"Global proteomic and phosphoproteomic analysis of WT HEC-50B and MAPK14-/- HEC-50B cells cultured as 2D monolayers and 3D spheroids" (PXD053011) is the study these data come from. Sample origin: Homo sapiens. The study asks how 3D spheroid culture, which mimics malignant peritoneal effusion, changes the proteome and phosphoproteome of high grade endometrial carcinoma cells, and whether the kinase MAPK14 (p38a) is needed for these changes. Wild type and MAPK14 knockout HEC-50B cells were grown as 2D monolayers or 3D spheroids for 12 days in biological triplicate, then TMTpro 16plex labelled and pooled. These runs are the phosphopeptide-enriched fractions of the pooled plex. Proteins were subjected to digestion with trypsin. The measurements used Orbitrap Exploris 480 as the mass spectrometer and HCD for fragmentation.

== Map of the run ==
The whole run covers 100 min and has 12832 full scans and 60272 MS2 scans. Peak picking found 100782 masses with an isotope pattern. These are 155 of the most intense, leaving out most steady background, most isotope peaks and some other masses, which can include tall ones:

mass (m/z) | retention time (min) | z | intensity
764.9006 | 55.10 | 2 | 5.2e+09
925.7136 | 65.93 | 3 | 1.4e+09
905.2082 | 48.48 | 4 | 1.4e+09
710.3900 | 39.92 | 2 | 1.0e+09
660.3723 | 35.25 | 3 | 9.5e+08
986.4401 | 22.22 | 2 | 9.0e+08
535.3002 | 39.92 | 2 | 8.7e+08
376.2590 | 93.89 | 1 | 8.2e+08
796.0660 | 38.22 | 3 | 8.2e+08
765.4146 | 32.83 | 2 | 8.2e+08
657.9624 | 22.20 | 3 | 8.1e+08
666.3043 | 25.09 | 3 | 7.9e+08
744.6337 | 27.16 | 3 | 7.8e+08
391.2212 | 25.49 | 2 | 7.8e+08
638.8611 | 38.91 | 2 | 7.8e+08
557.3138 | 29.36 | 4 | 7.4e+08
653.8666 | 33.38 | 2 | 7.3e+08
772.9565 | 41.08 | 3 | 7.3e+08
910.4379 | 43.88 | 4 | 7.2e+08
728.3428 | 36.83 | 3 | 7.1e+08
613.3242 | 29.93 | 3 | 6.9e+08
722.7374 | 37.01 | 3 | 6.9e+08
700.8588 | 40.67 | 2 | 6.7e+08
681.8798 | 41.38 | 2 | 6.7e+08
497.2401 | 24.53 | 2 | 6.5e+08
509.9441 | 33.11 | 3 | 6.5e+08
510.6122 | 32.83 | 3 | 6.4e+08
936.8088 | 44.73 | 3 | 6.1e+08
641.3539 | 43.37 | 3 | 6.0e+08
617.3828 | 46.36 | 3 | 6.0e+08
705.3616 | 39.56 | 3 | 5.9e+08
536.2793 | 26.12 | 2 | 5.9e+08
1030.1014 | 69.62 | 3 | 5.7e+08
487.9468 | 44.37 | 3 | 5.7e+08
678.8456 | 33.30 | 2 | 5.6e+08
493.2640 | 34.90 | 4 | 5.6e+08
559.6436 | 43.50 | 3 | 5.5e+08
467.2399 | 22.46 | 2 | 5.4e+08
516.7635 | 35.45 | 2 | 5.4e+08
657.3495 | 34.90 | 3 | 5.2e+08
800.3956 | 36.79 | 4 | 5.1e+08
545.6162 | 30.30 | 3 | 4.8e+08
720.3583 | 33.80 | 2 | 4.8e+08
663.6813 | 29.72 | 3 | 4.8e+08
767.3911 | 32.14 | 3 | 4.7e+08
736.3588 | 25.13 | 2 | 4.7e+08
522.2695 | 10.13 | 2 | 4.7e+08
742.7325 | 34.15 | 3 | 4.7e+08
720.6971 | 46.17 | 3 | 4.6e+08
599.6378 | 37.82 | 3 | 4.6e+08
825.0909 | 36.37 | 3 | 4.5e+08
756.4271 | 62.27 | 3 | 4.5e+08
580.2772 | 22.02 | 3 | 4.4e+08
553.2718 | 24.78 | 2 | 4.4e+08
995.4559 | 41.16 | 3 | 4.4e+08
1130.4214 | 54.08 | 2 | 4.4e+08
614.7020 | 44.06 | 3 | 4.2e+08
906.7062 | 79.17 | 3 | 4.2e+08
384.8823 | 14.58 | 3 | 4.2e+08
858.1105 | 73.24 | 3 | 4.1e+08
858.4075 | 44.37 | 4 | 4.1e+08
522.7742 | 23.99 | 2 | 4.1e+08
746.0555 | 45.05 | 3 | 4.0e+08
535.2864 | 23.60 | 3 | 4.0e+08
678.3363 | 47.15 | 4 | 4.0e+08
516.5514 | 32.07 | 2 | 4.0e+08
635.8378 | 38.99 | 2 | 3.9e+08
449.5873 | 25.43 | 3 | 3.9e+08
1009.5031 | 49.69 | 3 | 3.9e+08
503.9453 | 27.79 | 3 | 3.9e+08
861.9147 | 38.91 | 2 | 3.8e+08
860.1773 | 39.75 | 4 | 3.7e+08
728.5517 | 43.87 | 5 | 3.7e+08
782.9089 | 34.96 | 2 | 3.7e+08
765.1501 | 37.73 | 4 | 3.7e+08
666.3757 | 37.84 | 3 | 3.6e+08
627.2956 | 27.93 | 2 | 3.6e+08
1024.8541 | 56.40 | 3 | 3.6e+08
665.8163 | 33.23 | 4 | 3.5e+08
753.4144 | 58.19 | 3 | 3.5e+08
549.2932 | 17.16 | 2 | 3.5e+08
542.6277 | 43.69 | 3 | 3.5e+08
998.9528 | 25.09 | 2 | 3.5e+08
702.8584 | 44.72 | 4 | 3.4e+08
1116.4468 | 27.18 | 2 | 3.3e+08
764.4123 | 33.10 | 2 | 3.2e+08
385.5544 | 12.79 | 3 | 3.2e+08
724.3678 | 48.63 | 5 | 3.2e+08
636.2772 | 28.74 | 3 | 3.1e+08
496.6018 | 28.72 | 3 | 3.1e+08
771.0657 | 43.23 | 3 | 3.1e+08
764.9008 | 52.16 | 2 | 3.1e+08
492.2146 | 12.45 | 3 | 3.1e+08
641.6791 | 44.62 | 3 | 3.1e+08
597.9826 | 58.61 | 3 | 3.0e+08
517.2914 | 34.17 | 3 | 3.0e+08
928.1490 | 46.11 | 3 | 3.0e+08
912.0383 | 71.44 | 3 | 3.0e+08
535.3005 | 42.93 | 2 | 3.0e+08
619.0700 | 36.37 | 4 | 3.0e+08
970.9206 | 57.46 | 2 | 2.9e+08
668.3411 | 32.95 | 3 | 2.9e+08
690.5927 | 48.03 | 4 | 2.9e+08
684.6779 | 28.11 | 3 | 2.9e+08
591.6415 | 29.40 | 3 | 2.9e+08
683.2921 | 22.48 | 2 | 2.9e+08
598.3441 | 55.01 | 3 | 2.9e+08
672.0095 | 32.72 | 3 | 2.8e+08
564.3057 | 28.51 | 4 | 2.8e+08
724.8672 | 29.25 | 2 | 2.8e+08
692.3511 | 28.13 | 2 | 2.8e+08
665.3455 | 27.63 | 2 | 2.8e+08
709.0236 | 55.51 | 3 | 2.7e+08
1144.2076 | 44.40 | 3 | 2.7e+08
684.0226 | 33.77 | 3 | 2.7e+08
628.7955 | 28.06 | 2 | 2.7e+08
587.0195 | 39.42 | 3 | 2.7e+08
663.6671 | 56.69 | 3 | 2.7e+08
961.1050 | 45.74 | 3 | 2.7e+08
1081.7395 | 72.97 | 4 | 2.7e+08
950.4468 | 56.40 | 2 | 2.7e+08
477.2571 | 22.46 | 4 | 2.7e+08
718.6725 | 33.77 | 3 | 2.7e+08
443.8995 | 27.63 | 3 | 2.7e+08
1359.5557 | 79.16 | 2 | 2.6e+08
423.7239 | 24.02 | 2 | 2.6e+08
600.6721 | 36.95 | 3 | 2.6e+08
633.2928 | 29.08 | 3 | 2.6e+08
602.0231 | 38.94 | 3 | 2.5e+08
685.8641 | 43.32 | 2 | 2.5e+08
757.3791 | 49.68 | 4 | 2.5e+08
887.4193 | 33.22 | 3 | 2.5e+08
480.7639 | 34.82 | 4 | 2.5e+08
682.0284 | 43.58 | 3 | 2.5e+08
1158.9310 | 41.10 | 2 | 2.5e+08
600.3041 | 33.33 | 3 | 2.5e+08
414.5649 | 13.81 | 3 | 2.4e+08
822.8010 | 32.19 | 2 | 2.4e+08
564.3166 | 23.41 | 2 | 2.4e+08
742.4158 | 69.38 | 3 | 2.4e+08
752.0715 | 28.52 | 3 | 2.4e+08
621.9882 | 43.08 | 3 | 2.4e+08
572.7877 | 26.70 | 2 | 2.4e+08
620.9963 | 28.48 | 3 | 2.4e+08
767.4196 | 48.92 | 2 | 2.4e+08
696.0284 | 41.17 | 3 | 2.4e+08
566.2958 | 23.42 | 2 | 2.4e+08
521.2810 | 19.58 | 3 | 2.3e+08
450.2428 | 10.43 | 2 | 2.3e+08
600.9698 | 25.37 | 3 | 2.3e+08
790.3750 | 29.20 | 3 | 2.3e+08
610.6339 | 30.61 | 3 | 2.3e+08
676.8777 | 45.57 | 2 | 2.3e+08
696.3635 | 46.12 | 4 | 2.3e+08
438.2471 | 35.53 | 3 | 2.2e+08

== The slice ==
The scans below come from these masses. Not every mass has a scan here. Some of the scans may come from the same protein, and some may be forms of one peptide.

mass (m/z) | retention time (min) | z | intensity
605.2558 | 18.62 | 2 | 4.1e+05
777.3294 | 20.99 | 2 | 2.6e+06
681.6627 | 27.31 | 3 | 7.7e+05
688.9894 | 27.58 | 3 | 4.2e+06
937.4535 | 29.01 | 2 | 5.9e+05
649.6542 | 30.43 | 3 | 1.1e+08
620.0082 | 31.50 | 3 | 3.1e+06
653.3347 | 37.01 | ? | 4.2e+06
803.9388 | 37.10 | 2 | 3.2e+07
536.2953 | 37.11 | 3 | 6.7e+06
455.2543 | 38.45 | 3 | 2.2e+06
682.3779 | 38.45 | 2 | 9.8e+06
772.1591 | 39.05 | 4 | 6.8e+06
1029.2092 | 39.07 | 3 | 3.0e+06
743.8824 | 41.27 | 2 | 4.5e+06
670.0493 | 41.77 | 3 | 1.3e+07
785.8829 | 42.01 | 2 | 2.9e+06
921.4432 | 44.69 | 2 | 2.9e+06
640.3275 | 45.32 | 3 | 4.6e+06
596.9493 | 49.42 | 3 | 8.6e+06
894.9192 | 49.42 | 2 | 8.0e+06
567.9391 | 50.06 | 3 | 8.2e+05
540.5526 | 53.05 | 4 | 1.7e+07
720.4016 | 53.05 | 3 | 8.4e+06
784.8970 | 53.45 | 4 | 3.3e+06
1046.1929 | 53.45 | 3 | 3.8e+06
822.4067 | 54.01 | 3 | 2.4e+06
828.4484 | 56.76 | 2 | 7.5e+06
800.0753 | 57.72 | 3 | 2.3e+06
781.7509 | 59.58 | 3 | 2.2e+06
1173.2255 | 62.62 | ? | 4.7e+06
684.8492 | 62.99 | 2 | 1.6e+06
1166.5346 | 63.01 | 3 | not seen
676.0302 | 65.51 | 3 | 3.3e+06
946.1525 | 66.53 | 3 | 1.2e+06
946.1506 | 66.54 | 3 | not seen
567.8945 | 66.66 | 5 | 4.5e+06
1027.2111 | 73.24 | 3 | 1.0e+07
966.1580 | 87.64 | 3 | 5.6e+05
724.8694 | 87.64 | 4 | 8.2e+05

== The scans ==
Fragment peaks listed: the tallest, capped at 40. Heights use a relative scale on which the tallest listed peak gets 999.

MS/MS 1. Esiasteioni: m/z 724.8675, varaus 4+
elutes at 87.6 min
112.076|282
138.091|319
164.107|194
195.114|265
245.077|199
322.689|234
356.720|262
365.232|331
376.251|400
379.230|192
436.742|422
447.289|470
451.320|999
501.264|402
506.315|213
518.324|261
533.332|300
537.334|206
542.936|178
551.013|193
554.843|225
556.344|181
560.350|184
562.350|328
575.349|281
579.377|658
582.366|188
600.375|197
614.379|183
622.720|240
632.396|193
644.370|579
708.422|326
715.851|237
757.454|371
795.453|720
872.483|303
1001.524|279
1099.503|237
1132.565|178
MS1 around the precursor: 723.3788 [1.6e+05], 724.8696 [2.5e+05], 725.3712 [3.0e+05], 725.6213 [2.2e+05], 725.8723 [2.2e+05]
Suggested sequence: [TMTpro]-AAQS[Phospho]LDEMSQTITDLLSEQK[TMTpro]
Chance of being right: 0.99
What each peak is: 451.320: y1, 795.453: y4, 579.377: y2, 644.370: b4-H3PO4, 447.289: b2, 376.251: b1, 757.454: b5-H3PO4, 562.350: y2-NH3, 708.422: y3, 872.483: b6-H3PO4, 575.349: b3, 1001.524: b7-H3PO4, 1099.503: b7, 245.077: internal-DE, 1132.565: b8-H3PO4

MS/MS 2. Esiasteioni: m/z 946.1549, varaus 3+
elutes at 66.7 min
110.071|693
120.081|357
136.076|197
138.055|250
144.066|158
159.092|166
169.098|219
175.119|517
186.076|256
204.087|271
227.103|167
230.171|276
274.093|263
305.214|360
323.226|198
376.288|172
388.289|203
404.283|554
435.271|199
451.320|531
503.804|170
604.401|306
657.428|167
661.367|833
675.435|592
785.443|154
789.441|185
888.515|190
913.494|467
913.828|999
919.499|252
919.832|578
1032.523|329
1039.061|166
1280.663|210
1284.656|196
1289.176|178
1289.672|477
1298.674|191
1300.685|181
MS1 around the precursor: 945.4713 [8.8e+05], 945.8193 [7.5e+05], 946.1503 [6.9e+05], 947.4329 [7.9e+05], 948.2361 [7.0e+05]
Suggested sequence: [TMTpro]-VLSAPPHFHFGQTNRT[Phospho]PEFLR selected as M+1
Chance of being right: 0.85
Also possible: [TMTpro]-VLSAPPHFHFGQT[Phospho]NRTPEFLR selected as M+1 (0.05)
Same sequence; the site is what is uncertain.
What each peak is, taking the likeliest candidate: 661.367: y5, 110.071: imm H, 675.435: b4, 404.283: b1, 175.119: y1, 305.214: cleaved tag, 120.081: imm F, 604.401: b3, 169.098: internal-AP, 435.271: y3, 1300.685: y11-H3PO4, 376.288: a1, 503.804: b7++, 227.103: internal-PE, 657.428: b4-H2O, 1039.061: b16-H3PO4++

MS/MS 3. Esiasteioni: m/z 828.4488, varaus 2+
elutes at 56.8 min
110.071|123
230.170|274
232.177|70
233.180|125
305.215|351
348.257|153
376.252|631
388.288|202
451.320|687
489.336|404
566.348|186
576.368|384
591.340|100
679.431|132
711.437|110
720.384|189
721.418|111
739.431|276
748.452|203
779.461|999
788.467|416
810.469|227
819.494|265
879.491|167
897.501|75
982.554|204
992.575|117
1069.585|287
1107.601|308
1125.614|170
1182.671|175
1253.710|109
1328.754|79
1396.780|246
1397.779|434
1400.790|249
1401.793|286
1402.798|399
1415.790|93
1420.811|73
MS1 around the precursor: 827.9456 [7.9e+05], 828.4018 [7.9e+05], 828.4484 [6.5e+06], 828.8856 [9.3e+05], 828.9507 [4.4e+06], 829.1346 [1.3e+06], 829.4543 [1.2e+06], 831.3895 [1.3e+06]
Suggested sequence: [TMTpro]-ALSYAS[Phospho]LDK[TMTpro]
Chance of being right: 0.99
What each peak is: 779.461: prec-H3PO4++, 451.320: y1, 376.252: b1, 489.336: b2, 576.368: b3, 305.215: cleaved tag, 1107.601: b8-H3PO4, 1069.585: y7-H3PO4, 739.431: b4, 819.494: y5-H3PO4, 810.469: b5, 982.554: y6-H3PO4, 748.452: y4-H3PO4, 566.348: y2, 1182.671: y8-H3PO4, 879.491: b6-H3PO4, 348.257: a1, 679.431: y3, 992.575: b7-H3PO4, 721.418: b4-H2O, 711.437: a4

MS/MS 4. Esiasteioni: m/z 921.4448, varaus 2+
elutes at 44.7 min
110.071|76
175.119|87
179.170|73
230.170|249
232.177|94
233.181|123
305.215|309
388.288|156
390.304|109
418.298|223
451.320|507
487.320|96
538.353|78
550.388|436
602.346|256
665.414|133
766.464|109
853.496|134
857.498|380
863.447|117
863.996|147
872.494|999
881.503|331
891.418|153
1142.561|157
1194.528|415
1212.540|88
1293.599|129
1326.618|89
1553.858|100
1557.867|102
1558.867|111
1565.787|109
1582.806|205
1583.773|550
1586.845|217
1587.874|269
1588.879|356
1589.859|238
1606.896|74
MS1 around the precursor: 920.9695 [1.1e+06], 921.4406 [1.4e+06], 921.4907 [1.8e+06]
Suggested sequence: [TMTpro]-LS[Phospho]DC[Carbamidomethyl]ESTDVK[TMTpro]
Chance of being right: 0.99
What each peak is: 451.320: y1, 550.388: y2, 1194.528: b8-H3PO4, 305.215: cleaved tag, 602.346: b3-H3PO4, 418.298: b1, 1142.561: y7, 891.418: b5-H3PO4, 853.496: y5, 665.414: y3, 1293.599: b9-H3PO4, 390.304: a1, 766.464: y4, 487.320: b2-H3PO4, 1326.618: y9-H3PO4

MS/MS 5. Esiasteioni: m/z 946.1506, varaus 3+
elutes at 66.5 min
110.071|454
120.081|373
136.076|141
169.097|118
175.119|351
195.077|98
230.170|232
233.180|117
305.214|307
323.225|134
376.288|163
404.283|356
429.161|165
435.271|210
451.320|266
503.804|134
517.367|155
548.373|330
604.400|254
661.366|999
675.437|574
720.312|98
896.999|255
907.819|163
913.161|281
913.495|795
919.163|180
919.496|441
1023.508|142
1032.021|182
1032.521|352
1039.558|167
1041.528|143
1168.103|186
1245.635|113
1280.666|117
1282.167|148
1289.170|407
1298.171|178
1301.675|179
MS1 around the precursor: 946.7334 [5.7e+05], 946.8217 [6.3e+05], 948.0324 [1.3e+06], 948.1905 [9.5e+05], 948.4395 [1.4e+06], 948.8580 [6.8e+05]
Suggested sequence: [TMTpro]-VLSAPPHFHFGQTNRT[Phospho]PEFLR selected as M+1
Chance of being right: 0.55
Also possible: [TMTpro]-VLSAPPHFHFGQTN[Deamidated]RT[Phospho]PEFLR (0.20); [TMTpro]-VLSAPPHFHFGQT[Phospho]NRTPEFLR selected as M+1 (0.05); [TMTpro]-VLSAPPHFHFGQ[Deamidated]TNRT[Phospho]PEFLR (0.05)
What each peak is, taking the likeliest candidate: 661.366: y5, 913.495: prec-H3PO4+++ isotope, 675.437: b4, 110.071: imm H, 919.496: b14++, 120.081: imm F, 404.283: b1, 1032.521: y17-H3PO4++ isotope, 175.119: y1, 305.214: cleaved tag, 913.161: prec-H3PO4+++, 604.400: b3, 435.271: y3, 1032.021: y17-H3PO4++, 376.288: a1, 517.367: b2, 503.804: b7++, 169.097: internal-AP

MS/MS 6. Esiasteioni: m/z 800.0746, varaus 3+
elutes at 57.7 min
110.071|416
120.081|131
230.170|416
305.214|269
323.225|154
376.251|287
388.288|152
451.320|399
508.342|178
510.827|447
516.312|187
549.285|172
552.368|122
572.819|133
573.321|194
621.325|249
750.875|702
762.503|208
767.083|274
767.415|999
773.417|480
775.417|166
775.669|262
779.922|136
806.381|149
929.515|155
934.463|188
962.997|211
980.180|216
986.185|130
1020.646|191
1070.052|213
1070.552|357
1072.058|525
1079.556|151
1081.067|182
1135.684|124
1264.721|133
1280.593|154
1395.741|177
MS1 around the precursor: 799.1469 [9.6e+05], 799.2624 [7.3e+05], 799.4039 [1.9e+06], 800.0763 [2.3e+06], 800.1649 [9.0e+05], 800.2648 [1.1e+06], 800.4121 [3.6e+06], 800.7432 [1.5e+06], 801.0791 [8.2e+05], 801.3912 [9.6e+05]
Suggested sequence: [TMTpro]-AAS[Phospho]GFNAMEDAQTLRK[TMTpro]
Chance of being right: 0.99
What each peak is: 767.415: prec-H3PO4+++, 510.827: y6++, 451.320: y1, 376.251: b1, 305.214: cleaved tag, 962.997: y15-H3PO4++, 1020.646: y6, 516.312: b3-H3PO4, 1280.593: b10-H3PO4, 1264.721: y8, 120.081: imm F, 1135.684: y7

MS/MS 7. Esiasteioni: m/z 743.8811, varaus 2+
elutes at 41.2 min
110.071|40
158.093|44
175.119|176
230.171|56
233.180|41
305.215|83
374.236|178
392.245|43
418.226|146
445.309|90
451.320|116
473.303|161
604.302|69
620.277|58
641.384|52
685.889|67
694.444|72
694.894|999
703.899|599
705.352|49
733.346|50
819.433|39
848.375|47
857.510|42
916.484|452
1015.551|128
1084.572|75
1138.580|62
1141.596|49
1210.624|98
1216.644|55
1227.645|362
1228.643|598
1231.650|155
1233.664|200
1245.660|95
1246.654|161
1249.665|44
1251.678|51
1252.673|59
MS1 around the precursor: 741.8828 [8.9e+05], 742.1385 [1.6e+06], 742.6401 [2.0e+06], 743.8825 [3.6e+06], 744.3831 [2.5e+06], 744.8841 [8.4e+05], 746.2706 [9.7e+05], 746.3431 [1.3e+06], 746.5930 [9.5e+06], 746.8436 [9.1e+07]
Suggested sequence: [TMTpro]-S[Phospho]VPSSLQASAR
Chance of being right: 0.99
What each peak is: 694.894: prec-H3PO4++, 916.484: y9, 175.119: y1, 473.303: b2-H3PO4, 1015.551: y10, 305.215: cleaved tag, 158.093: y1-NH3, 857.510: b6-H3PO4, 819.433: y8

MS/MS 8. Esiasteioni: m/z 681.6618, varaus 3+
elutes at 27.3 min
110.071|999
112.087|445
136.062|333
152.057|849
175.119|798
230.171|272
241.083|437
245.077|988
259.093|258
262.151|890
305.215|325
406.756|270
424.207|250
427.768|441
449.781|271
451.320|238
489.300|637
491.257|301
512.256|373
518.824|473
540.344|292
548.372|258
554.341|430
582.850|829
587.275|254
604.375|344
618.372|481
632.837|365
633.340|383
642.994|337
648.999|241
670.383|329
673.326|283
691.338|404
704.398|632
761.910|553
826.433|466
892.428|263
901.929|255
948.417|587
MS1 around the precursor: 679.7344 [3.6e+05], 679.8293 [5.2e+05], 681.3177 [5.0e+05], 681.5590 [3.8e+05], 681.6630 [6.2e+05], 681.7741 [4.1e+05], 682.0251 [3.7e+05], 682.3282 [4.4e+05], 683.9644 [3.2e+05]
Suggested sequence: [TMTpro]-K[TMTpro]GQGGAGAGDDEEED
Chance of being right: 0.99
What each peak is: 245.077: y2-H2O, 582.850: b7++, 704.398: b10++, 761.910: b11++, 618.372: b8++, 518.824: b5++, 826.433: b12++, 554.341: b6++, 305.215: cleaved tag

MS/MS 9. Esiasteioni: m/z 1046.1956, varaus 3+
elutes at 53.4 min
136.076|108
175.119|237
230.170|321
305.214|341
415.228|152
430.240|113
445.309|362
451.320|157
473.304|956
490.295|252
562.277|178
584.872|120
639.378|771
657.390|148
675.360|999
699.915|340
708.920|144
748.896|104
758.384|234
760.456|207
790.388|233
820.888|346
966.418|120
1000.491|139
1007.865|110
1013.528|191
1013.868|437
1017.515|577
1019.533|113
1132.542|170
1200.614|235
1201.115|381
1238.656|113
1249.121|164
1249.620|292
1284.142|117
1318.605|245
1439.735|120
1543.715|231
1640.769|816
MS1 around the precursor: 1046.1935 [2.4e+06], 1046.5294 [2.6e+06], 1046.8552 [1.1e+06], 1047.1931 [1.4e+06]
Suggested sequence: [TMTpro]-PAPS[Phospho]PK[TMTpro]TEPPQGEDQVDIC[Carbamidomethyl]NLR
Chance of being right: 0.95
What each peak is: 675.360: y5, 473.304: b2, 1640.769: y14, 639.378: b4-H3PO4, 1017.515: y8, 1013.868: prec-H3PO4+++ isotope, 1201.115: y18++ isotope, 445.309: a2, 820.888: y14++, 305.214: cleaved tag, 699.915: b8-H3PO4++, 1318.605: y11, 175.119: y1, 1200.614: y18++, 790.388: y6, 1543.715: y13, 760.456: internal-PK[TMTpro]TE, 1013.528: prec-H3PO4+++, 562.277: y4, 1132.542: y9, 1000.491: y8-NH3, 584.872: b6-H3PO4++

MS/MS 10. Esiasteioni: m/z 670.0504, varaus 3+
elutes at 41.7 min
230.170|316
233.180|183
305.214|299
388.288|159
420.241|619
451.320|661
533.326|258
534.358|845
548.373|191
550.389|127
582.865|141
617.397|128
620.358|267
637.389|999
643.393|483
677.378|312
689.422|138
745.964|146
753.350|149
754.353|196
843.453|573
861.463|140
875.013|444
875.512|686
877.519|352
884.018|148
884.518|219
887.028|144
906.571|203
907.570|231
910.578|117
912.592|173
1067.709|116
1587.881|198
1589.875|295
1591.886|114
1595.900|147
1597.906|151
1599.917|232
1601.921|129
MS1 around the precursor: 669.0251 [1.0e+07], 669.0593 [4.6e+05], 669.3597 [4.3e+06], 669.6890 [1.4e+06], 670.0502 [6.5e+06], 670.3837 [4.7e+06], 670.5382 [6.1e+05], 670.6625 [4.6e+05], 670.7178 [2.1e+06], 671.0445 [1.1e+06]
Suggested sequence: [TMTpro]-DISGPS[Phospho]PSK[TMTpro]K[TMTpro]
Chance of being right: 0.99
What each peak is: 637.389: prec-H3PO4+++, 534.358: y4++, 451.320: y1, 420.241: b1, 843.453: b6-H3PO4, 677.378: b4, 305.214: cleaved tag, 620.358: b3, 533.326: b2, 745.964: y9-H3PO4++, 689.422: y8-H3PO4++, 617.397: y6-H3PO4++, 1067.709: y4

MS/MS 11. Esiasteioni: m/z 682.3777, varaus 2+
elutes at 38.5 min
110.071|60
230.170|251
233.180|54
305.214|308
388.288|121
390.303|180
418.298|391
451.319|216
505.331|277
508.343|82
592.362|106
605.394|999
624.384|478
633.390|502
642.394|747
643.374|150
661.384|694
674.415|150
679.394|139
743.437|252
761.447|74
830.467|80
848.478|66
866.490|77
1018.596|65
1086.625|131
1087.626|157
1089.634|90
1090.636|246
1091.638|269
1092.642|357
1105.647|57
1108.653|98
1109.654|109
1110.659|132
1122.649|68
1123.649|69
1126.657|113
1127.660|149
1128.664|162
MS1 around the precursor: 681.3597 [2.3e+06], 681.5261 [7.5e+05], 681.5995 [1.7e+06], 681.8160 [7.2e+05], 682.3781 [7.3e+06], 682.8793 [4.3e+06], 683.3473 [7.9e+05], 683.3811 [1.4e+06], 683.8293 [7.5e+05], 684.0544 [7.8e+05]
Suggested sequence: [TMTpro]-LSSS[Phospho]PGK[TMTpro]
Chance of being right: 0.99
What each peak is: 605.394: y3, 661.384: b4-H3PO4, 633.390: prec-H3PO4++, 418.298: b1, 305.214: cleaved tag, 505.331: b2, 451.319: y1, 390.303: a1, 674.415: y4-H3PO4, 592.362: b3, 508.343: y2, 761.447: y5-H3PO4, 848.478: y6-H3PO4

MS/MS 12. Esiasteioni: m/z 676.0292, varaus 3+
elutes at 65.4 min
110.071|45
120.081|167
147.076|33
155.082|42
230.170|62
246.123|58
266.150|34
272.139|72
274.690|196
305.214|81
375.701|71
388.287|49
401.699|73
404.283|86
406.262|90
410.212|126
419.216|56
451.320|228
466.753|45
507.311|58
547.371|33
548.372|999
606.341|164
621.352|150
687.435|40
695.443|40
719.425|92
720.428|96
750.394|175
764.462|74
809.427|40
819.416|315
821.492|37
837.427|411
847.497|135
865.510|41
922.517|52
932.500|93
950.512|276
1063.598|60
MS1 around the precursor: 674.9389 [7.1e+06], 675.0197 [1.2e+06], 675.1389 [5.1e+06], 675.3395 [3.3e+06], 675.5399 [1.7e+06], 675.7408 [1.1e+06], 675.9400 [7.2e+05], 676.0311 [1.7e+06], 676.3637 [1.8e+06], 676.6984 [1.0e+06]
Suggested sequence: [TMTpro]-TTNESLLTS[Phospho]FPK[TMTpro]
Chance of being right: 0.90
Also possible: [TMTpro]-TTNESLLT[Phospho]SFPK[TMTpro] (0.05)
Same sequence; the site is what is uncertain.
What each peak is, taking the likeliest candidate: 548.372: y2, 837.427: b5, 819.416: b5-H2O, 950.512: b6, 451.320: y1, 274.690: y2++, 750.394: b4, 120.081: imm F, 621.352: b3, 932.500: b6-H2O, 406.262: b1, 305.214: cleaved tag, 764.462: y4-H3PO4, 1063.598: b7, 507.311: b2, 922.517: a6, 865.510: y5-H3PO4, 809.427: a5, 695.443: y3

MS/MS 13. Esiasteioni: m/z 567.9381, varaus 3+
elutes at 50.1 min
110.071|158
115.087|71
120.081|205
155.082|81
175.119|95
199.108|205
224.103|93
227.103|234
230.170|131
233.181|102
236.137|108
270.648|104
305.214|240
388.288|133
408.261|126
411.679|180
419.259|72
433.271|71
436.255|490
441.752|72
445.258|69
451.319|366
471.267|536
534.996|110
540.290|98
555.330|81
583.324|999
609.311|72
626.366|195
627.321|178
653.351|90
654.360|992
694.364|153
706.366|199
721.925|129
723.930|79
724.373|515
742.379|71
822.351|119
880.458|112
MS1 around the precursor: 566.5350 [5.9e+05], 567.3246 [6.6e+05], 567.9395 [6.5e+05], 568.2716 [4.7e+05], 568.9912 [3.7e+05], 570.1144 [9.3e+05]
Suggested sequence: [TMTpro]-MFAPEPSS[Phospho]PGAAR
Chance of being right: 0.98
What each peak is: 583.324: b2, 654.360: b3, 471.267: y5, 724.373: y8-H3PO4, 436.255: b1, 305.214: cleaved tag, 227.103: internal-PE, 199.108: internal-PE-CO, 120.081: imm F, 626.366: a3, 411.679: y8++, 627.321: y7-H3PO4, 408.261: a1, 822.351: y8, 880.458: b5, 236.137: y5++, 270.648: y6-H3PO4++, 540.290: y6-H3PO4, 175.119: y1, 555.330: a2, 155.082: internal-PG

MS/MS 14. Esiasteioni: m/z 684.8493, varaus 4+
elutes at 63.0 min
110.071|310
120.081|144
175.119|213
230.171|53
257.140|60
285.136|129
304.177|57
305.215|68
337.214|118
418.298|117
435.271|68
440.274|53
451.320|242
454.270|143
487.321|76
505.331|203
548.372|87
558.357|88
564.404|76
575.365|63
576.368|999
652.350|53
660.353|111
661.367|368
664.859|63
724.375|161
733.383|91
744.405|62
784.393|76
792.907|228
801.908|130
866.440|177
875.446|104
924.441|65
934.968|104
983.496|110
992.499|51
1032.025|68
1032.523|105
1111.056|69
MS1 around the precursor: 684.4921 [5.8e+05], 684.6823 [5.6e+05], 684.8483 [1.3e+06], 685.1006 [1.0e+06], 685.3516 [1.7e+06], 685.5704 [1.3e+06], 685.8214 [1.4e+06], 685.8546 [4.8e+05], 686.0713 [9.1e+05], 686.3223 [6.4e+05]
Suggested sequence: [TMTpro]-LSAPPHFHFGQTNRT[Phospho]PEFLR
Chance of being right: 0.95
Also possible: [TMTpro]-LSAPPHFHFGQT[Phospho]NRTPEFLR (0.05)
Same sequence; the site is what is uncertain.
What each peak is, taking the likeliest candidate: 576.368: b3, 661.367: y5, 110.071: imm H, 792.907: y13-H3PO4++, 175.119: y1, 505.331: b2, 866.440: y14-H3PO4++, 724.375: y12-H3PO4++, 120.081: imm F, 454.270: b6++, 285.136: internal-HF, 418.298: b1, 660.353: prec-H3PO4++++, 983.496: y16-H3PO4++, 1032.523: y17-H3PO4++ isotope, 934.968: y15-H3PO4++, 558.357: b3-H2O, 548.372: a3, 487.321: b2-H2O, 1111.056: y19-H3PO4++, 305.215: cleaved tag, 435.271: y3, 1032.025: y17-H3PO4++, 744.405: y6-H3PO4, 257.140: internal-HF-CO

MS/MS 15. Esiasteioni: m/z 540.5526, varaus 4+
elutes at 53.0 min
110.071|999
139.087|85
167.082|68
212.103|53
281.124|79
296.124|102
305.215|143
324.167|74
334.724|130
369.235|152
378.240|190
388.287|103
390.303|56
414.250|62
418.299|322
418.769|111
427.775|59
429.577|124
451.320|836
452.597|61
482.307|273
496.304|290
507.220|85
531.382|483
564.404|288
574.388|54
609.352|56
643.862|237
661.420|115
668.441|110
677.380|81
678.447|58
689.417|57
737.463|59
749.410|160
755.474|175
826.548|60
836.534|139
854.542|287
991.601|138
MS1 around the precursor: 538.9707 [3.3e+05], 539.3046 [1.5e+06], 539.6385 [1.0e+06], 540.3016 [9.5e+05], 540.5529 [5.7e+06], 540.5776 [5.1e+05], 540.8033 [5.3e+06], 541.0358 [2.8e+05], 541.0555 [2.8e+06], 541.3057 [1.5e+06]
Suggested sequence: [TMTpro]-LLHSVHPES[Phospho]PNLK[TMTpro]
Chance of being right: 0.99
What each peak is: 110.071: imm H, 451.320: y1, 531.382: b2, 418.299: b1, 496.304: b6++, 564.404: y2, 854.542: b5, 643.862: b9-H3PO4++, 378.240: b4++, 755.474: b4, 749.410: b11-H3PO4++, 369.235: b4-H2O++, 305.215: cleaved tag, 836.534: b5-H2O, 991.601: b6, 334.724: b3++, 661.420: y3-NH3, 418.769: b5-H2O++, 668.441: b3, 324.167: internal-HSV, 826.548: a5, 737.463: b4-H2O, 427.775: b5++, 678.447: y3, 609.352: b8++, 390.303: a1, 212.103: internal-PN

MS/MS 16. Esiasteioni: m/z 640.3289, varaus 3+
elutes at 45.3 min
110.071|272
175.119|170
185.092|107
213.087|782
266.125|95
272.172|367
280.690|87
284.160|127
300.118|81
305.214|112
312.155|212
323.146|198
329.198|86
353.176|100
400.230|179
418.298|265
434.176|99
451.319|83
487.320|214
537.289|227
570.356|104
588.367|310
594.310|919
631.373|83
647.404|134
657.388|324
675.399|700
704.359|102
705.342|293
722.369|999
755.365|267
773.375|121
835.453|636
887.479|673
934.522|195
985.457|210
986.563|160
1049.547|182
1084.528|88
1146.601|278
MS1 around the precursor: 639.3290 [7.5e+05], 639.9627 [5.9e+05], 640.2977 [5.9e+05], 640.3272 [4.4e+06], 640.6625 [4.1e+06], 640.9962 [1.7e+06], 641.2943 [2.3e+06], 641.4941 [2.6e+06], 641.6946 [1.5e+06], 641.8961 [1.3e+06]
Suggested sequence: [TMTpro]-LS[Phospho]TSPDVIQGHQPR
Chance of being right: 0.80
Also possible: [TMTpro]-LSTS[Phospho]PDVIQGHQPR (0.10); [TMTpro]-LST[Phospho]SPDVIQGHQPR (0.05)
Same sequence; the site is what is uncertain.
What each peak is, taking the likeliest candidate: 722.369: y6, 594.310: y5, 213.087: internal-PD, 675.399: b4-H3PO4, 887.479: b6-H3PO4, 835.453: y7, 272.172: y2, 588.367: b3-H3PO4, 705.342: y6-NH3, 1146.601: y10, 110.071: imm H, 755.365: b4-H2O, 418.298: b1, 537.289: y4, 487.320: b2-H3PO4, 312.155: internal-PDV, 985.457: b6, 323.146: internal-QGH, 934.522: y8, 1049.547: y9, 400.230: y3, 175.119: y1, 773.375: b4, 305.214: cleaved tag, 185.092: internal-SP, 353.176: y6-NH3++, 266.125: internal-HQ, 1084.528: b7, 300.118: internal-SPD

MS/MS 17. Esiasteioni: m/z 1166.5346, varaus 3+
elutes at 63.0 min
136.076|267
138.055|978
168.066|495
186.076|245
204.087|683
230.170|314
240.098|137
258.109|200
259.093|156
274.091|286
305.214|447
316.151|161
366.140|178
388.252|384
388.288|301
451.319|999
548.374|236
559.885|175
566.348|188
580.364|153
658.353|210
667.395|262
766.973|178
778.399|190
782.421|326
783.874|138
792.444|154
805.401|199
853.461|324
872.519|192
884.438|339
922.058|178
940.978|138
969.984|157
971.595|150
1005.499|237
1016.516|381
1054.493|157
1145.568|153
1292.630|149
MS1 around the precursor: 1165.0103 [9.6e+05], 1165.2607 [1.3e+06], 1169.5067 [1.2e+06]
Suggested sequence: [TMTpro]-K[TMTpro]DS[Phospho]EGYS[Phospho]ESPDLEFEYADTDK[TMTpro]
Chance of being right: 0.25
Also possible: [TMTpro]-K[TMTpro]DSEGY[Phospho]S[Phospho]ESPDLEFEYADTDK[TMTpro] (0.15); [TMTpro]-K[TMTpro]DSEGYS[Phospho]ES[Phospho]PDLEFEYADTDK[TMTpro] (0.15); [TMTpro]-K[TMTpro]DS[Phospho]EGYSES[Phospho]PDLEFEYADTDK[TMTpro] (0.10)
Same sequence; the site is what is uncertain.
What each peak is, taking the likeliest candidate: 451.319: y1, 305.214: cleaved tag, 1016.516: y6, 782.421: y4, 853.461: y5, 136.076: imm Y, 667.395: y3, 566.348: y2, 1054.493: b13-H3PO4++, 1145.568: y7, 1292.630: y8, 783.874: b8-H3PO4++

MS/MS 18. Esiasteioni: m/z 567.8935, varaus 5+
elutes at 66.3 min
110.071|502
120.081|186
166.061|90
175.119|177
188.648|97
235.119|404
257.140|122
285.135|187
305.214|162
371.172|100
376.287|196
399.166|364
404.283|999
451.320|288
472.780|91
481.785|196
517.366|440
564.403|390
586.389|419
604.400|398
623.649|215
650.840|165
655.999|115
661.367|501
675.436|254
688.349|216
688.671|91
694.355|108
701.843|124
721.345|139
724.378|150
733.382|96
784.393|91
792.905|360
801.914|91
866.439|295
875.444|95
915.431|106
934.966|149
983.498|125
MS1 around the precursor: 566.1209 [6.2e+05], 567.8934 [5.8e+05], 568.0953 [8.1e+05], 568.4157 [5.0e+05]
Relative to scan 14, this peptide measures about 99.06 Da heavier. The peaks in common include scan 14's y1 and y5. Shifted by that mass: that scan's b1 to 517.366 (b2 here), b2 to 604.400 (b3 here), b3 to 675.436 (b4 here).
Suggested sequence: [TMTpro]-VLSAPPHFHFGQTNRT[Phospho]PEFLR
Chance of being right: 0.80
Also possible: [TMTpro]-VLSAPPHFHFGQT[Phospho]NRTPEFLR (0.15)
Same sequence; the site is what is uncertain.
What each peak is, taking the likeliest candidate: 404.283: b1, 110.071: imm H, 661.367: y5, 517.366: b2, 586.389: b3-H2O, 235.119: internal-PH, 604.400: b3, 792.905: y13-H3PO4++, 866.439: y14-H3PO4++, 675.436: b4, 376.287: a1, 285.135: internal-HF, 120.081: imm F, 175.119: y1, 650.840: y11-H3PO4++, 305.214: cleaved tag, 724.378: y12-H3PO4++, 934.966: y15-H3PO4++, 983.498: y16-H3PO4++, 257.140: internal-HF-CO, 915.431: y14++

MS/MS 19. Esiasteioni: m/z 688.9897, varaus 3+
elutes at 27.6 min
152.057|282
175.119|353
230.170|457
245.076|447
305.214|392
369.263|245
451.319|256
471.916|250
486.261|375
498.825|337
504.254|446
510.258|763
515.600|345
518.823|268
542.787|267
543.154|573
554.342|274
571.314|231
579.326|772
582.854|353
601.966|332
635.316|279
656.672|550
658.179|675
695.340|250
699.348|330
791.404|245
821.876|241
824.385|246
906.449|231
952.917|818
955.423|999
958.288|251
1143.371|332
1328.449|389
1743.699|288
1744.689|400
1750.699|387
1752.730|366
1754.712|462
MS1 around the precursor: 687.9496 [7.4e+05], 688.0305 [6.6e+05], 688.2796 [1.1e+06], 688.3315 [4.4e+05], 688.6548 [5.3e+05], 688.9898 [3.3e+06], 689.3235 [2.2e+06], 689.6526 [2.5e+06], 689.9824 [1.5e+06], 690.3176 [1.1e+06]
Compared with scan 8, the neutral mass is about 21.98 Da heavier. Shared peaks include that scan's b5++, b6++ and b7++.
Suggested sequence: [TMTpro]-K[TMTpro]GQGGAGAGDDEEED and a sodium ion in place of a proton (+21.982 Da), position not fixed by the fragments
Chance of being right: 0.90
What each peak is: 658.179: y5, 543.154: y4, 245.076: y2-H2O, 305.214: cleaved tag, 1328.449: y14, 582.854: b7++, 1143.371: y12, 554.342: b6++, 518.823: b5++, 958.288: y9, 369.263: b1++

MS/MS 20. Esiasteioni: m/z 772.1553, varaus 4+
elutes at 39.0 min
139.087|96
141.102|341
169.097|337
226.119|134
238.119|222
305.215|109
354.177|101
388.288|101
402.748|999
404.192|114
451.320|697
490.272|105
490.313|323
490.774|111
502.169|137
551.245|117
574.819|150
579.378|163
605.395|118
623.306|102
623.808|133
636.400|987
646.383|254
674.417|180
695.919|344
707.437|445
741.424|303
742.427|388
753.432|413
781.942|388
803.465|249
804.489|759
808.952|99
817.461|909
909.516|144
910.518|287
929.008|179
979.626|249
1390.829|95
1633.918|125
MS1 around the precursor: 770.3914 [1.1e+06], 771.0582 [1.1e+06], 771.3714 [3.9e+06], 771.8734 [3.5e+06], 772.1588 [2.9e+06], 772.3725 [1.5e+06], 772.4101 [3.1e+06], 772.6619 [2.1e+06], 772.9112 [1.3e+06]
Suggested sequence: [TMTpro]-NQK[TMTpro]PSQVN[Deamidated]GAPGS[Phospho]PTEPAGQK[TMTpro]
Chance of being right: 0.90
What each peak is: 402.748: y5++, 636.400: y3, 817.461: b10++, 804.489: y5, 451.320: y1, 707.437: y4, 753.432: b8++, 781.942: b9++, 695.919: b7++, 141.102: internal-AP-CO, 169.097: internal-AP, 490.313: b3++, 646.383: b6++, 979.626: b3, 929.008: b13-H3PO4++, 579.378: y2, 226.119: internal-GAP, 1633.918: b10, 305.215: cleaved tag, 354.177: internal-PAGQ, 808.952: b10-NH3++, 1390.829: b7

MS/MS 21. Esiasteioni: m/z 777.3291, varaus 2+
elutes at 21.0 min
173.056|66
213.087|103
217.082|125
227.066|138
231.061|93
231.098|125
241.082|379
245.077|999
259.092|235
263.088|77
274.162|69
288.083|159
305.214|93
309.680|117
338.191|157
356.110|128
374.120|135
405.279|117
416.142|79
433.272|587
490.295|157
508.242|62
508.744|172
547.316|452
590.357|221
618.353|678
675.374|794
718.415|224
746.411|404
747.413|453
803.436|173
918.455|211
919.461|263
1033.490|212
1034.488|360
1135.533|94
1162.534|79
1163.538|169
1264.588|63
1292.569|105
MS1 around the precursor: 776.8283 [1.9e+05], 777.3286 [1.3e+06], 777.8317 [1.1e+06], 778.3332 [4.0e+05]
Suggested sequence: [TMTpro]-QGGAGAGDDEEED
Chance of being right: 0.99
What each peak is: 245.077: y2-H2O, 675.374: b5, 618.353: b4, 433.272: b1, 547.316: b3, 746.411: b6, 241.082: internal-EE-H2O, 259.092: internal-EE, 718.415: a6, 590.357: a4, 1033.490: b9, 918.455: b8, 803.436: b7, 288.083: internal-GDD, 490.295: b2, 374.120: y3-H2O, 231.098: internal-EE-CO, 405.279: a1, 231.061: internal-DD, 305.214: cleaved tag, 1162.534: b10, 263.088: y2, 173.056: internal-GD

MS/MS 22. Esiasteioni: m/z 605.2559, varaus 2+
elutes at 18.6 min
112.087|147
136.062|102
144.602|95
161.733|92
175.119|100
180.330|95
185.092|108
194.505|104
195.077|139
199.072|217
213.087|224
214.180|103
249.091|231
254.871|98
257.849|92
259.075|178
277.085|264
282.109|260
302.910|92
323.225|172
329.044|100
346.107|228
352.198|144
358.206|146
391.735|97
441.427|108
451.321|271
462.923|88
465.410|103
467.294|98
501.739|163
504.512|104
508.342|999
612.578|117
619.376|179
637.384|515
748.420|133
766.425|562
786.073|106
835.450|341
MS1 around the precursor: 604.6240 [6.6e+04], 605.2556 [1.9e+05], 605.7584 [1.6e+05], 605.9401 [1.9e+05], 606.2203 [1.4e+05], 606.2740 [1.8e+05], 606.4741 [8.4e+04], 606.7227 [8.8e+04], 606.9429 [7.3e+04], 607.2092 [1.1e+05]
Suggested sequence: [Acetyl]-M[Oxidation]SS[Phospho]EEGK[TMTpro]
Chance of being right: 0.85
Also possible: [Acetyl]-M[Oxidation]S[Phospho]SEEGK[TMTpro] (0.10)
Same sequence; the site is what is uncertain.
What each peak is, taking the likeliest candidate: 508.342: y2, 766.425: y4, 637.384: y3, 835.450: y5-H3PO4, 451.321: y1, 277.085: b2, 249.091: a2, 346.107: b3-H3PO4, 213.087: b2-CH4SO, 619.376: y3-H2O, 259.075: b2-H2O, 748.420: y4-H2O

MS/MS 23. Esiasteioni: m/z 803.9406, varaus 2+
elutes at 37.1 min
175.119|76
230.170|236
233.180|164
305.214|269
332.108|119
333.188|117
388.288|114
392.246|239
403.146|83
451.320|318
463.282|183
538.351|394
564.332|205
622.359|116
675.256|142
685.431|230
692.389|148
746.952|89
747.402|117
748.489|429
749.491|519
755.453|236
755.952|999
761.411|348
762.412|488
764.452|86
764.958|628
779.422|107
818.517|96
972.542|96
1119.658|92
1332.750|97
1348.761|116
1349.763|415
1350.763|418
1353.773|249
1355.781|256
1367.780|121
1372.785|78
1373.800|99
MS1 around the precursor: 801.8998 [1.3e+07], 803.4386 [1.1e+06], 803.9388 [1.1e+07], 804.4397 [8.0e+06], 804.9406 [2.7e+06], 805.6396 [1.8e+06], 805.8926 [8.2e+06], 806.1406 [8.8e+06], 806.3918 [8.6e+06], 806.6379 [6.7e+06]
Suggested sequence: [TMTpro]-SATQS[Phospho]PISK[TMTpro]
Chance of being right: 0.99
What each peak is: 748.489: y4, 538.351: y2, 761.411: b5-H3PO4, 451.320: y1, 305.214: cleaved tag, 392.246: b1, 564.332: b3, 463.282: b2, 692.389: b4

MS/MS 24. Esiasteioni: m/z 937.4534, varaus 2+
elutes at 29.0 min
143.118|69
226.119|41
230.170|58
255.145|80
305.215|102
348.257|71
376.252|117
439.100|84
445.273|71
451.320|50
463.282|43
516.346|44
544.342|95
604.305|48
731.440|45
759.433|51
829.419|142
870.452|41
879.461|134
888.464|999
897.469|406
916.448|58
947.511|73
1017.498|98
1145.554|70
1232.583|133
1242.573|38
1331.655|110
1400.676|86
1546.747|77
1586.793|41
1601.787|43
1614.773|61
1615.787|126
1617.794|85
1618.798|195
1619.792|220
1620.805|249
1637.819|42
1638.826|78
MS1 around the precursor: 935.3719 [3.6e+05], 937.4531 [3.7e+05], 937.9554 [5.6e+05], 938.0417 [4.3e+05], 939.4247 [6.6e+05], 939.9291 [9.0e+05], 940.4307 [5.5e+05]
Suggested sequence: [TMTpro]-AS[Phospho]VSQTSPQSASSPR
Chance of being right: 0.98
What each peak is: 888.464: prec-H3PO4++, 829.419: y8, 1232.583: y12, 376.252: b1, 1331.655: y13, 305.215: cleaved tag, 1017.498: y10, 544.342: b3-H3PO4, 1400.676: y14-H3PO4, 255.145: y2-NH3, 947.511: b7-H3PO4, 348.257: a1, 445.273: b2-H3PO4, 1145.554: y11, 916.448: y9, 759.433: b5-H3PO4, 604.305: y6, 226.119: internal-PQ

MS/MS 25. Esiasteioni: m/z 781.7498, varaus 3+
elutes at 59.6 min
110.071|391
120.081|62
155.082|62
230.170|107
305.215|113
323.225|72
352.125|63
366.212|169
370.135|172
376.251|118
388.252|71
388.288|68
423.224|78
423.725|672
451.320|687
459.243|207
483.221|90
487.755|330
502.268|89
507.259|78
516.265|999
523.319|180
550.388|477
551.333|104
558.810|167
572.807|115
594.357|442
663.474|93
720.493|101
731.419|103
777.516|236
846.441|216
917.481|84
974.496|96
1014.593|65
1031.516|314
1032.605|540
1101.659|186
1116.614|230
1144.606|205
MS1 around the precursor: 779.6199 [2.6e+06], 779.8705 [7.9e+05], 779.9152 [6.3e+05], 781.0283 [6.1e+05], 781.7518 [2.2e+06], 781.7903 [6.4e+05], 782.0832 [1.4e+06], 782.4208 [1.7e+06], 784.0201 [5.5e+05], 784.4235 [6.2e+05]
Suggested sequence: [TMTpro]-AFAHDAGGLPS[Phospho]GTGGLVK[TMTpro]
Chance of being right: 0.65
Also possible: [TMTpro]-AFAHDAGGLPSGT[Phospho]GGLVK[TMTpro] (0.35)
Same sequence; the site is what is uncertain.
What each peak is, taking the likeliest candidate: 516.265: b8++, 451.320: y1, 423.725: b5++, 550.388: y2, 594.357: b3, 110.071: imm H, 487.755: b7++, 1031.516: b8, 777.516: y5, 1116.614: a9, 846.441: b5, 459.243: b6++, 1144.606: b9, 1101.659: y9-H3PO4, 523.319: b2, 366.212: b4++, 376.251: b1, 572.807: b9++, 305.215: cleaved tag, 551.333: y9-H3PO4++, 731.419: b4, 720.493: y4, 974.496: b7, 663.474: y3, 917.481: b6, 507.259: b8-H2O++, 120.081: imm F

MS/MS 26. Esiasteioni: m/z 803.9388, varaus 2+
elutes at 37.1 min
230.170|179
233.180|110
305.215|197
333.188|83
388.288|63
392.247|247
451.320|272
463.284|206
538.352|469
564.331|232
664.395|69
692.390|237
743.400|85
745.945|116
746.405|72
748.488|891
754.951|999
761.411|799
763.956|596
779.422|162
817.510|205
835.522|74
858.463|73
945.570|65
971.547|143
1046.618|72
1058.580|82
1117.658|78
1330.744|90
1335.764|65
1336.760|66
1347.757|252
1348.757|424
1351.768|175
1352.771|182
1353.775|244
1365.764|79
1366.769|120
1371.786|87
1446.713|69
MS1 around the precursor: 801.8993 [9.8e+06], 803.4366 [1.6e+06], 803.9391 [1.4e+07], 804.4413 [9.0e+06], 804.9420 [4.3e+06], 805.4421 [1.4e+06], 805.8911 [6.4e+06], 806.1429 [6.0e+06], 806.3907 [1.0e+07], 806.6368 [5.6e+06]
Same precursor as scan 23 and at about the same time. Recurring here: that scan's b1, b2, b3, b4, y1, y2 and y4.
Suggested sequence: [TMTpro]-SATQS[Phospho]PISK[TMTpro]
Chance of being right: 0.99
What each peak is: 754.951: prec-H3PO4++, 748.488: y4, 761.411: b5-H3PO4, 538.352: y2, 451.320: y1, 392.247: b1, 692.390: b4, 564.331: b3, 463.284: b2, 817.510: y5-H3PO4, 305.215: cleaved tag, 971.547: b7-H3PO4, 1058.580: b8-H3PO4, 1117.658: y8-H3PO4, 858.463: b6-H3PO4, 1046.618: y7-H3PO4, 664.395: a4, 945.570: y6-H3PO4

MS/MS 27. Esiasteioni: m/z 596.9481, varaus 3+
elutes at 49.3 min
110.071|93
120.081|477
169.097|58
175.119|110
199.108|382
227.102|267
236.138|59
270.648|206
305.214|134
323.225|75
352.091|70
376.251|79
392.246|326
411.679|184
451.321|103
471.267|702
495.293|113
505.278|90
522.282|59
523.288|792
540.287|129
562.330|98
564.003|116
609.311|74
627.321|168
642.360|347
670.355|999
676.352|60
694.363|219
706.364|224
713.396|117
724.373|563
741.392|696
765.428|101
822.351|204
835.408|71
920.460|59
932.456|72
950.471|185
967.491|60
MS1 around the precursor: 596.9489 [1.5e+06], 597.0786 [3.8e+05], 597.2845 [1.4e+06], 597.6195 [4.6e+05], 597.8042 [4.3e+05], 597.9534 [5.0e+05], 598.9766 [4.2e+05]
Relative to scan 13, this peptide measures about 87.03 Da heavier. Recurring here: that scan's y1, y5, y5++, y8 and y8++. Moved by the same mass: that scan's b1 to 523.288 (b2 here), b2 to 670.355 (b3 here), b3 to 741.392 (b4 here), b5 to 967.491 (b6 here).
Suggested sequence: [TMTpro]-SMFAPEPSS[Phospho]PGAAR
Chance of being right: 0.98
What each peak is: 670.355: b3, 523.288: b2, 471.267: y5, 741.392: b4, 724.373: y8-H3PO4, 120.081: imm F, 199.108: internal-PE-CO, 642.360: a3, 392.246: b1, 227.102: internal-PE, 270.648: y6-H3PO4++, 822.351: y8, 950.471: y10-H3PO4, 411.679: y8++, 627.321: y7-H3PO4, 305.214: cleaved tag, 540.287: y6-H3PO4, 713.396: a4, 495.293: a2, 175.119: y1, 505.278: b2-H2O, 352.091: internal-PSS[Phospho], 967.491: b6, 236.138: y5++, 169.097: internal-AP

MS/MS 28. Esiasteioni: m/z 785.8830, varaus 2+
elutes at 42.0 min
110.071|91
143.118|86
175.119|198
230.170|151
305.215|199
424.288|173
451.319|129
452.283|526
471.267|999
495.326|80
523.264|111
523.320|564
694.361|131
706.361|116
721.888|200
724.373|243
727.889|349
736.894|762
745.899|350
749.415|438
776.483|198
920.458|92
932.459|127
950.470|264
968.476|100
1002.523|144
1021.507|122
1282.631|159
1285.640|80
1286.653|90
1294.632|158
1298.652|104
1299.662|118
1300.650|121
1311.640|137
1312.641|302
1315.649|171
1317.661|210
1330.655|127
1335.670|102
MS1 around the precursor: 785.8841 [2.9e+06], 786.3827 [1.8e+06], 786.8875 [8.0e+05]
Against scan 13, this peptide measures about 131.04 Da lighter. Recurring here: scan 13's y1 and y5. Shifted by that mass: that scan's b2 to 452.283 (b1 here), b3 to 523.320 (b2 here), b5 to 749.415 (b4 here).
Suggested sequence: [TMTpro]-FAPEPSS[Phospho]PGAAR
Chance of being right: 0.80
Also possible: [TMTpro]-FAPEPS[Phospho]SPGAAR (0.10)
Same sequence; the site is what is uncertain.
What each peak is, taking the likeliest candidate: 471.267: y5, 736.894: prec-H3PO4++, 523.320: b2, 452.283: b1, 749.415: b4, 950.470: y10-H3PO4, 724.373: y8-H3PO4, 305.215: cleaved tag, 175.119: y1, 424.288: a1, 1002.523: b7-H3PO4, 1021.507: y11-H3PO4, 495.326: a2

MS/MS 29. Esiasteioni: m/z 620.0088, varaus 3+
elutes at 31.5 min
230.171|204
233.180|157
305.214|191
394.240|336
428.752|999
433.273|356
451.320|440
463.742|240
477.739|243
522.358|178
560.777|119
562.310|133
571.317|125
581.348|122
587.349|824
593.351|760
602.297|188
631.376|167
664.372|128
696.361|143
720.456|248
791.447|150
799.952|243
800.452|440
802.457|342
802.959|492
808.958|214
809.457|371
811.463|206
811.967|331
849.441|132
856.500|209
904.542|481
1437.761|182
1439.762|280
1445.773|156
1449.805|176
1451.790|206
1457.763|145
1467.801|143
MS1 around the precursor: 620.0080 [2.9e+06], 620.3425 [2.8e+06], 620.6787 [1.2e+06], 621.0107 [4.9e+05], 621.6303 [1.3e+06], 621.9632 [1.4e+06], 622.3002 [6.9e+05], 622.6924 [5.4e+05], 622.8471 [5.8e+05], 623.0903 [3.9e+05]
Suggested sequence: [TMTpro]-GAPTRS[Phospho]PSTPAK[TMTpro]
Chance of being right: 0.99
What each peak is: 428.752: b6-H3PO4++, 587.349: prec-H3PO4+++, 904.542: y6, 451.320: y1, 433.273: b2, 394.240: b5++, 720.456: y4, 477.739: b6++, 856.500: b6-H3PO4, 305.214: cleaved tag, 522.358: y2, 631.376: b4, 571.317: b9-H3PO4++, 560.777: b8-H2O++

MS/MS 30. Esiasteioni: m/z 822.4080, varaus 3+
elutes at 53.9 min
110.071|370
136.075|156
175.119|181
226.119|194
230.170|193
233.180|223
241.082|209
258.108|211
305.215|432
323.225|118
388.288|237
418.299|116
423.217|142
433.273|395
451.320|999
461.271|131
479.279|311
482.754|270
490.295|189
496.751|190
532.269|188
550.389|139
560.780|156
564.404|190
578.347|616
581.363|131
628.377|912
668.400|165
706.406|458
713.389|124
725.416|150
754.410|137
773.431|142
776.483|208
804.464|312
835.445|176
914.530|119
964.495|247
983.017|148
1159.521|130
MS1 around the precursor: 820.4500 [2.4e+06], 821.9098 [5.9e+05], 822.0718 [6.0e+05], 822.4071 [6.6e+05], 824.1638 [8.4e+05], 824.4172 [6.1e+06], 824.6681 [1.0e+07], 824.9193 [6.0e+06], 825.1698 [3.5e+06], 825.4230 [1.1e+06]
Suggested sequence: [TMTpro]-MHGGTGFAGIDSSS[Phospho]PEVK[TMTpro]
Chance of being right: 0.55
Also possible: [TMTpro]-MHGGTGFAGIDS[Phospho]SSPEVK[TMTpro] (0.20); [TMTpro]-MHGGTGFAGIDSS[Phospho]SPEVK[TMTpro] (0.15)
Same sequence; the site is what is uncertain.
What each peak is, taking the likeliest candidate: 451.320: y1, 305.215: cleaved tag, 110.071: imm H, 776.483: y4, 496.751: b7++, 532.269: b8++, 560.780: b9++, 423.217: b6++, 550.389: y2

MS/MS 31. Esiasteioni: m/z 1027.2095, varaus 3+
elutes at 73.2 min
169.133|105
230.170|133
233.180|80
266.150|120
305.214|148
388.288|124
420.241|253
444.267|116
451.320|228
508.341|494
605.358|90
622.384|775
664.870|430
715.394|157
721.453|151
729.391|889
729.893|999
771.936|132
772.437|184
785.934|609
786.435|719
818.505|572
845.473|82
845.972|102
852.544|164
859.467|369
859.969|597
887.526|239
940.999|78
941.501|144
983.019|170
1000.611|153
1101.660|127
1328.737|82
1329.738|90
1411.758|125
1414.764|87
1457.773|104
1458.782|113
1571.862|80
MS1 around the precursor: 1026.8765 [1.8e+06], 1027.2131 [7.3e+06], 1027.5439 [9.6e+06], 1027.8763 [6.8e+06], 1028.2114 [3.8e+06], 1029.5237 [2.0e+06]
Suggested sequence: [TMTpro]-DK[TMTpro]PTYDEIFYTLS[Phospho]PVNGK[TMTpro]
Chance of being right: 0.99
What each peak is: 729.893: b7++ isotope, 729.391: b7++, 622.384: y3, 786.435: b8++ isotope, 785.934: b8++, 859.969: b9++ isotope, 818.505: y5, 508.341: y2, 664.870: b6++, 859.467: b9++, 420.241: b1, 887.526: y6-H3PO4, 451.320: y1, 852.544: b2, 1000.611: y7-H3PO4, 721.453: y4, 305.214: cleaved tag, 941.501: b10++ isotope, 1101.660: y8-H3PO4, 444.267: y6-H3PO4++, 1458.782: b7 isotope, 1457.773: b7, 605.358: y3-NH3, 1329.738: b6 isotope, 1328.737: b6, 940.999: b10++

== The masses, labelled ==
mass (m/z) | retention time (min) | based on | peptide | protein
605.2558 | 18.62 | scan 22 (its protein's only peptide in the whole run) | [Acetyl]-M[Oxidation]SS[Phospho]EEGK[TMTpro] (site uncertain) | RBM3 (rests on one peptide)
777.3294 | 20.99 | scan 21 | [TMTpro]-QGGAGAGDDEEED | RPS9
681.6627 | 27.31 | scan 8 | [TMTpro]-K[TMTpro]GQGGAGAGDDEEED | RPS9
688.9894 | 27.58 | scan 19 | [TMTpro]-K[TMTpro]GQGGAGAGDDEEED + a sodium ion in place of a proton (+21.982 Da) (site open) | RPS9
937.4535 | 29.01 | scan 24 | [TMTpro]-AS[Phospho]VSQTSPQSASSPR | RB1CC1
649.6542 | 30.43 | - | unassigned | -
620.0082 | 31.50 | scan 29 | [TMTpro]-GAPTRS[Phospho]PSTPAK[TMTpro] | MYBBP1A
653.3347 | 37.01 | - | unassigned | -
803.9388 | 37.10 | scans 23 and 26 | [TMTpro]-SATQS[Phospho]PISK[TMTpro] | MYBBP1A
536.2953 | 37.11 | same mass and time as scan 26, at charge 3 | [TMTpro]-SATQS[Phospho]PISK[TMTpro] | MYBBP1A
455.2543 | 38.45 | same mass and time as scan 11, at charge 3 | [TMTpro]-LSSS[Phospho]PGK[TMTpro] | TNK2
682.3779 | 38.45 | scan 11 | [TMTpro]-LSSS[Phospho]PGK[TMTpro] | TNK2
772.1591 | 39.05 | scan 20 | [TMTpro]-NQK[TMTpro]PSQVN[Deamidated]GAPGS[Phospho]PTEPAGQK[TMTpro] | MYBBP1A
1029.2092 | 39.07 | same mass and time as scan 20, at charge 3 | [TMTpro]-NQK[TMTpro]PSQVN[Deamidated]GAPGS[Phospho]PTEPAGQK[TMTpro] | MYBBP1A
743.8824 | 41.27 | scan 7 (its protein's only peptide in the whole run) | [TMTpro]-S[Phospho]VPSSLQASAR | LSM11 (rests on one peptide)
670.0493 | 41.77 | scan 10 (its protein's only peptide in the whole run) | [TMTpro]-DISGPS[Phospho]PSK[TMTpro]K[TMTpro] | APIP (rests on one peptide)
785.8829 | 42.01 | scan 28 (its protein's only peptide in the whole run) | [TMTpro]-FAPEPSS[Phospho]PGAAR (site uncertain) | GTPBP1 (rests on one peptide)
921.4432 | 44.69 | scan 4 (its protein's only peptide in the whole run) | [TMTpro]-LS[Phospho]DC[Carbamidomethyl]ESTDVK[TMTpro] | SETX (rests on one peptide)
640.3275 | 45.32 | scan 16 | [TMTpro]-LS[Phospho]TSPDVIQGHQPR (site uncertain) | UBE2J1
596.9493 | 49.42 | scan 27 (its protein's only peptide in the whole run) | [TMTpro]-SMFAPEPSS[Phospho]PGAAR | GTPBP1 (rests on one peptide)
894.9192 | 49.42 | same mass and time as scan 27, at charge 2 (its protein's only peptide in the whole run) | [TMTpro]-SMFAPEPSS[Phospho]PGAAR | GTPBP1 (rests on one peptide)
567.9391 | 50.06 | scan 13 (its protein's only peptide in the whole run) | [TMTpro]-MFAPEPSS[Phospho]PGAAR | GTPBP1 (rests on one peptide)
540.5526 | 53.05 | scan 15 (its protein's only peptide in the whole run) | [TMTpro]-LLHSVHPES[Phospho]PNLK[TMTpro] | MTMR6 (rests on one peptide)
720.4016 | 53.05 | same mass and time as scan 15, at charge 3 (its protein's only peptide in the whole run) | [TMTpro]-LLHSVHPES[Phospho]PNLK[TMTpro] | MTMR6 (rests on one peptide)
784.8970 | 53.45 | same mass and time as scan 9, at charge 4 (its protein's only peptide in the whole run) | [TMTpro]-PAPS[Phospho]PK[TMTpro]TEPPQGEDQVDIC[Carbamidomethyl]NLR | SH3PXD2B (rests on one peptide)
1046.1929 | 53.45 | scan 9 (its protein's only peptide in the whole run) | [TMTpro]-PAPS[Phospho]PK[TMTpro]TEPPQGEDQVDIC[Carbamidomethyl]NLR | SH3PXD2B (rests on one peptide)
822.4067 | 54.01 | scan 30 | [TMTpro]-MHGGTGFAGIDSSS[Phospho]PEVK[TMTpro] (site uncertain) | PCBP1
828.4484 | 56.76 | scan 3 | [TMTpro]-ALSYAS[Phospho]LDK[TMTpro] | RICTOR
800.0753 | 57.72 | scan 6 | [TMTpro]-AAS[Phospho]GFNAMEDAQTLRK[TMTpro] | ANXA4
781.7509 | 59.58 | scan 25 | [TMTpro]-AFAHDAGGLPS[Phospho]GTGGLVK[TMTpro] (site uncertain) | RICTOR
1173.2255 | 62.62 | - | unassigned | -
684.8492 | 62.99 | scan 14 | [TMTpro]-LSAPPHFHFGQTNRT[Phospho]PEFLR (site uncertain) | EEF1G
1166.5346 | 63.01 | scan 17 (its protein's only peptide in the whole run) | [TMTpro]-K[TMTpro]DS[Phospho]EGYS[Phospho]ESPDLEFEYADTDK[TMTpro] (only a guess) | STRIP1, if the peptide is right (rests on one peptide)
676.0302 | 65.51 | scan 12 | [TMTpro]-TTNESLLTS[Phospho]FPK[TMTpro] (site uncertain) | RB1CC1
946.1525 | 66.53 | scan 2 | [TMTpro]-VLSAPPHFHFGQTNRT[Phospho]PEFLR selected as M+1 (site uncertain) | EEF1G
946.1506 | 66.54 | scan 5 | [TMTpro]-VLSAPPHFHFGQTNRT[Phospho]PEFLR selected as M+1 (modification uncertain) | EEF1G
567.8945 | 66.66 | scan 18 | [TMTpro]-VLSAPPHFHFGQTNRT[Phospho]PEFLR (site uncertain) | EEF1G
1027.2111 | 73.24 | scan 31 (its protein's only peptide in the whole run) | [TMTpro]-DK[TMTpro]PTYDEIFYTLS[Phospho]PVNGK[TMTpro] | EHD1 (rests on one peptide)
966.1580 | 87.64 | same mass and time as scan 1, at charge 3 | [TMTpro]-AAQS[Phospho]LDEMSQTITDLLSEQK[TMTpro] | RB1CC1
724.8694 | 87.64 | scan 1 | [TMTpro]-AAQS[Phospho]LDEMSQTITDLLSEQK[TMTpro] | RB1CC1

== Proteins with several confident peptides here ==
- Scans 1, 12 and 24: 3 peptides of RB1-inducible coiled-coil protein 1 (RB1CC1, Q8TDY2). These scans cover residues 249-260 and 621-655 of its 1594 residues.
- Scans 2, 5, 14 and 18: 2 peptides of Elongation factor 1-gamma (EEF1G, P26641). These scans cover residues 31-51 of its 437 residues.
- Scans 3 and 25: 2 peptides of Rapamycin-insensitive companion of mTOR (RICTOR, Q6R327). These scans cover residues 1383-1391 and 1460-1477 of its 1708 residues.
- Scans 8, 19 and 21: 2 peptides of Small ribosomal subunit protein uS4 (RPS9, P46781). These scans cover residues 180-194 of its 194 residues.
- Scans 13, 27 and 28: 3 peptides of GTP-binding protein 1 (GTPBP1, O00178). These scans cover residues 17-30 of its 669 residues.
- Scans 20, 23, 26 and 29: 3 peptides of Myb-binding protein 1A (MYBBP1A, Q9BQG0). These scans cover residues 1159-1167, 1236-1247 and 1255-1275 of its 1328 residues.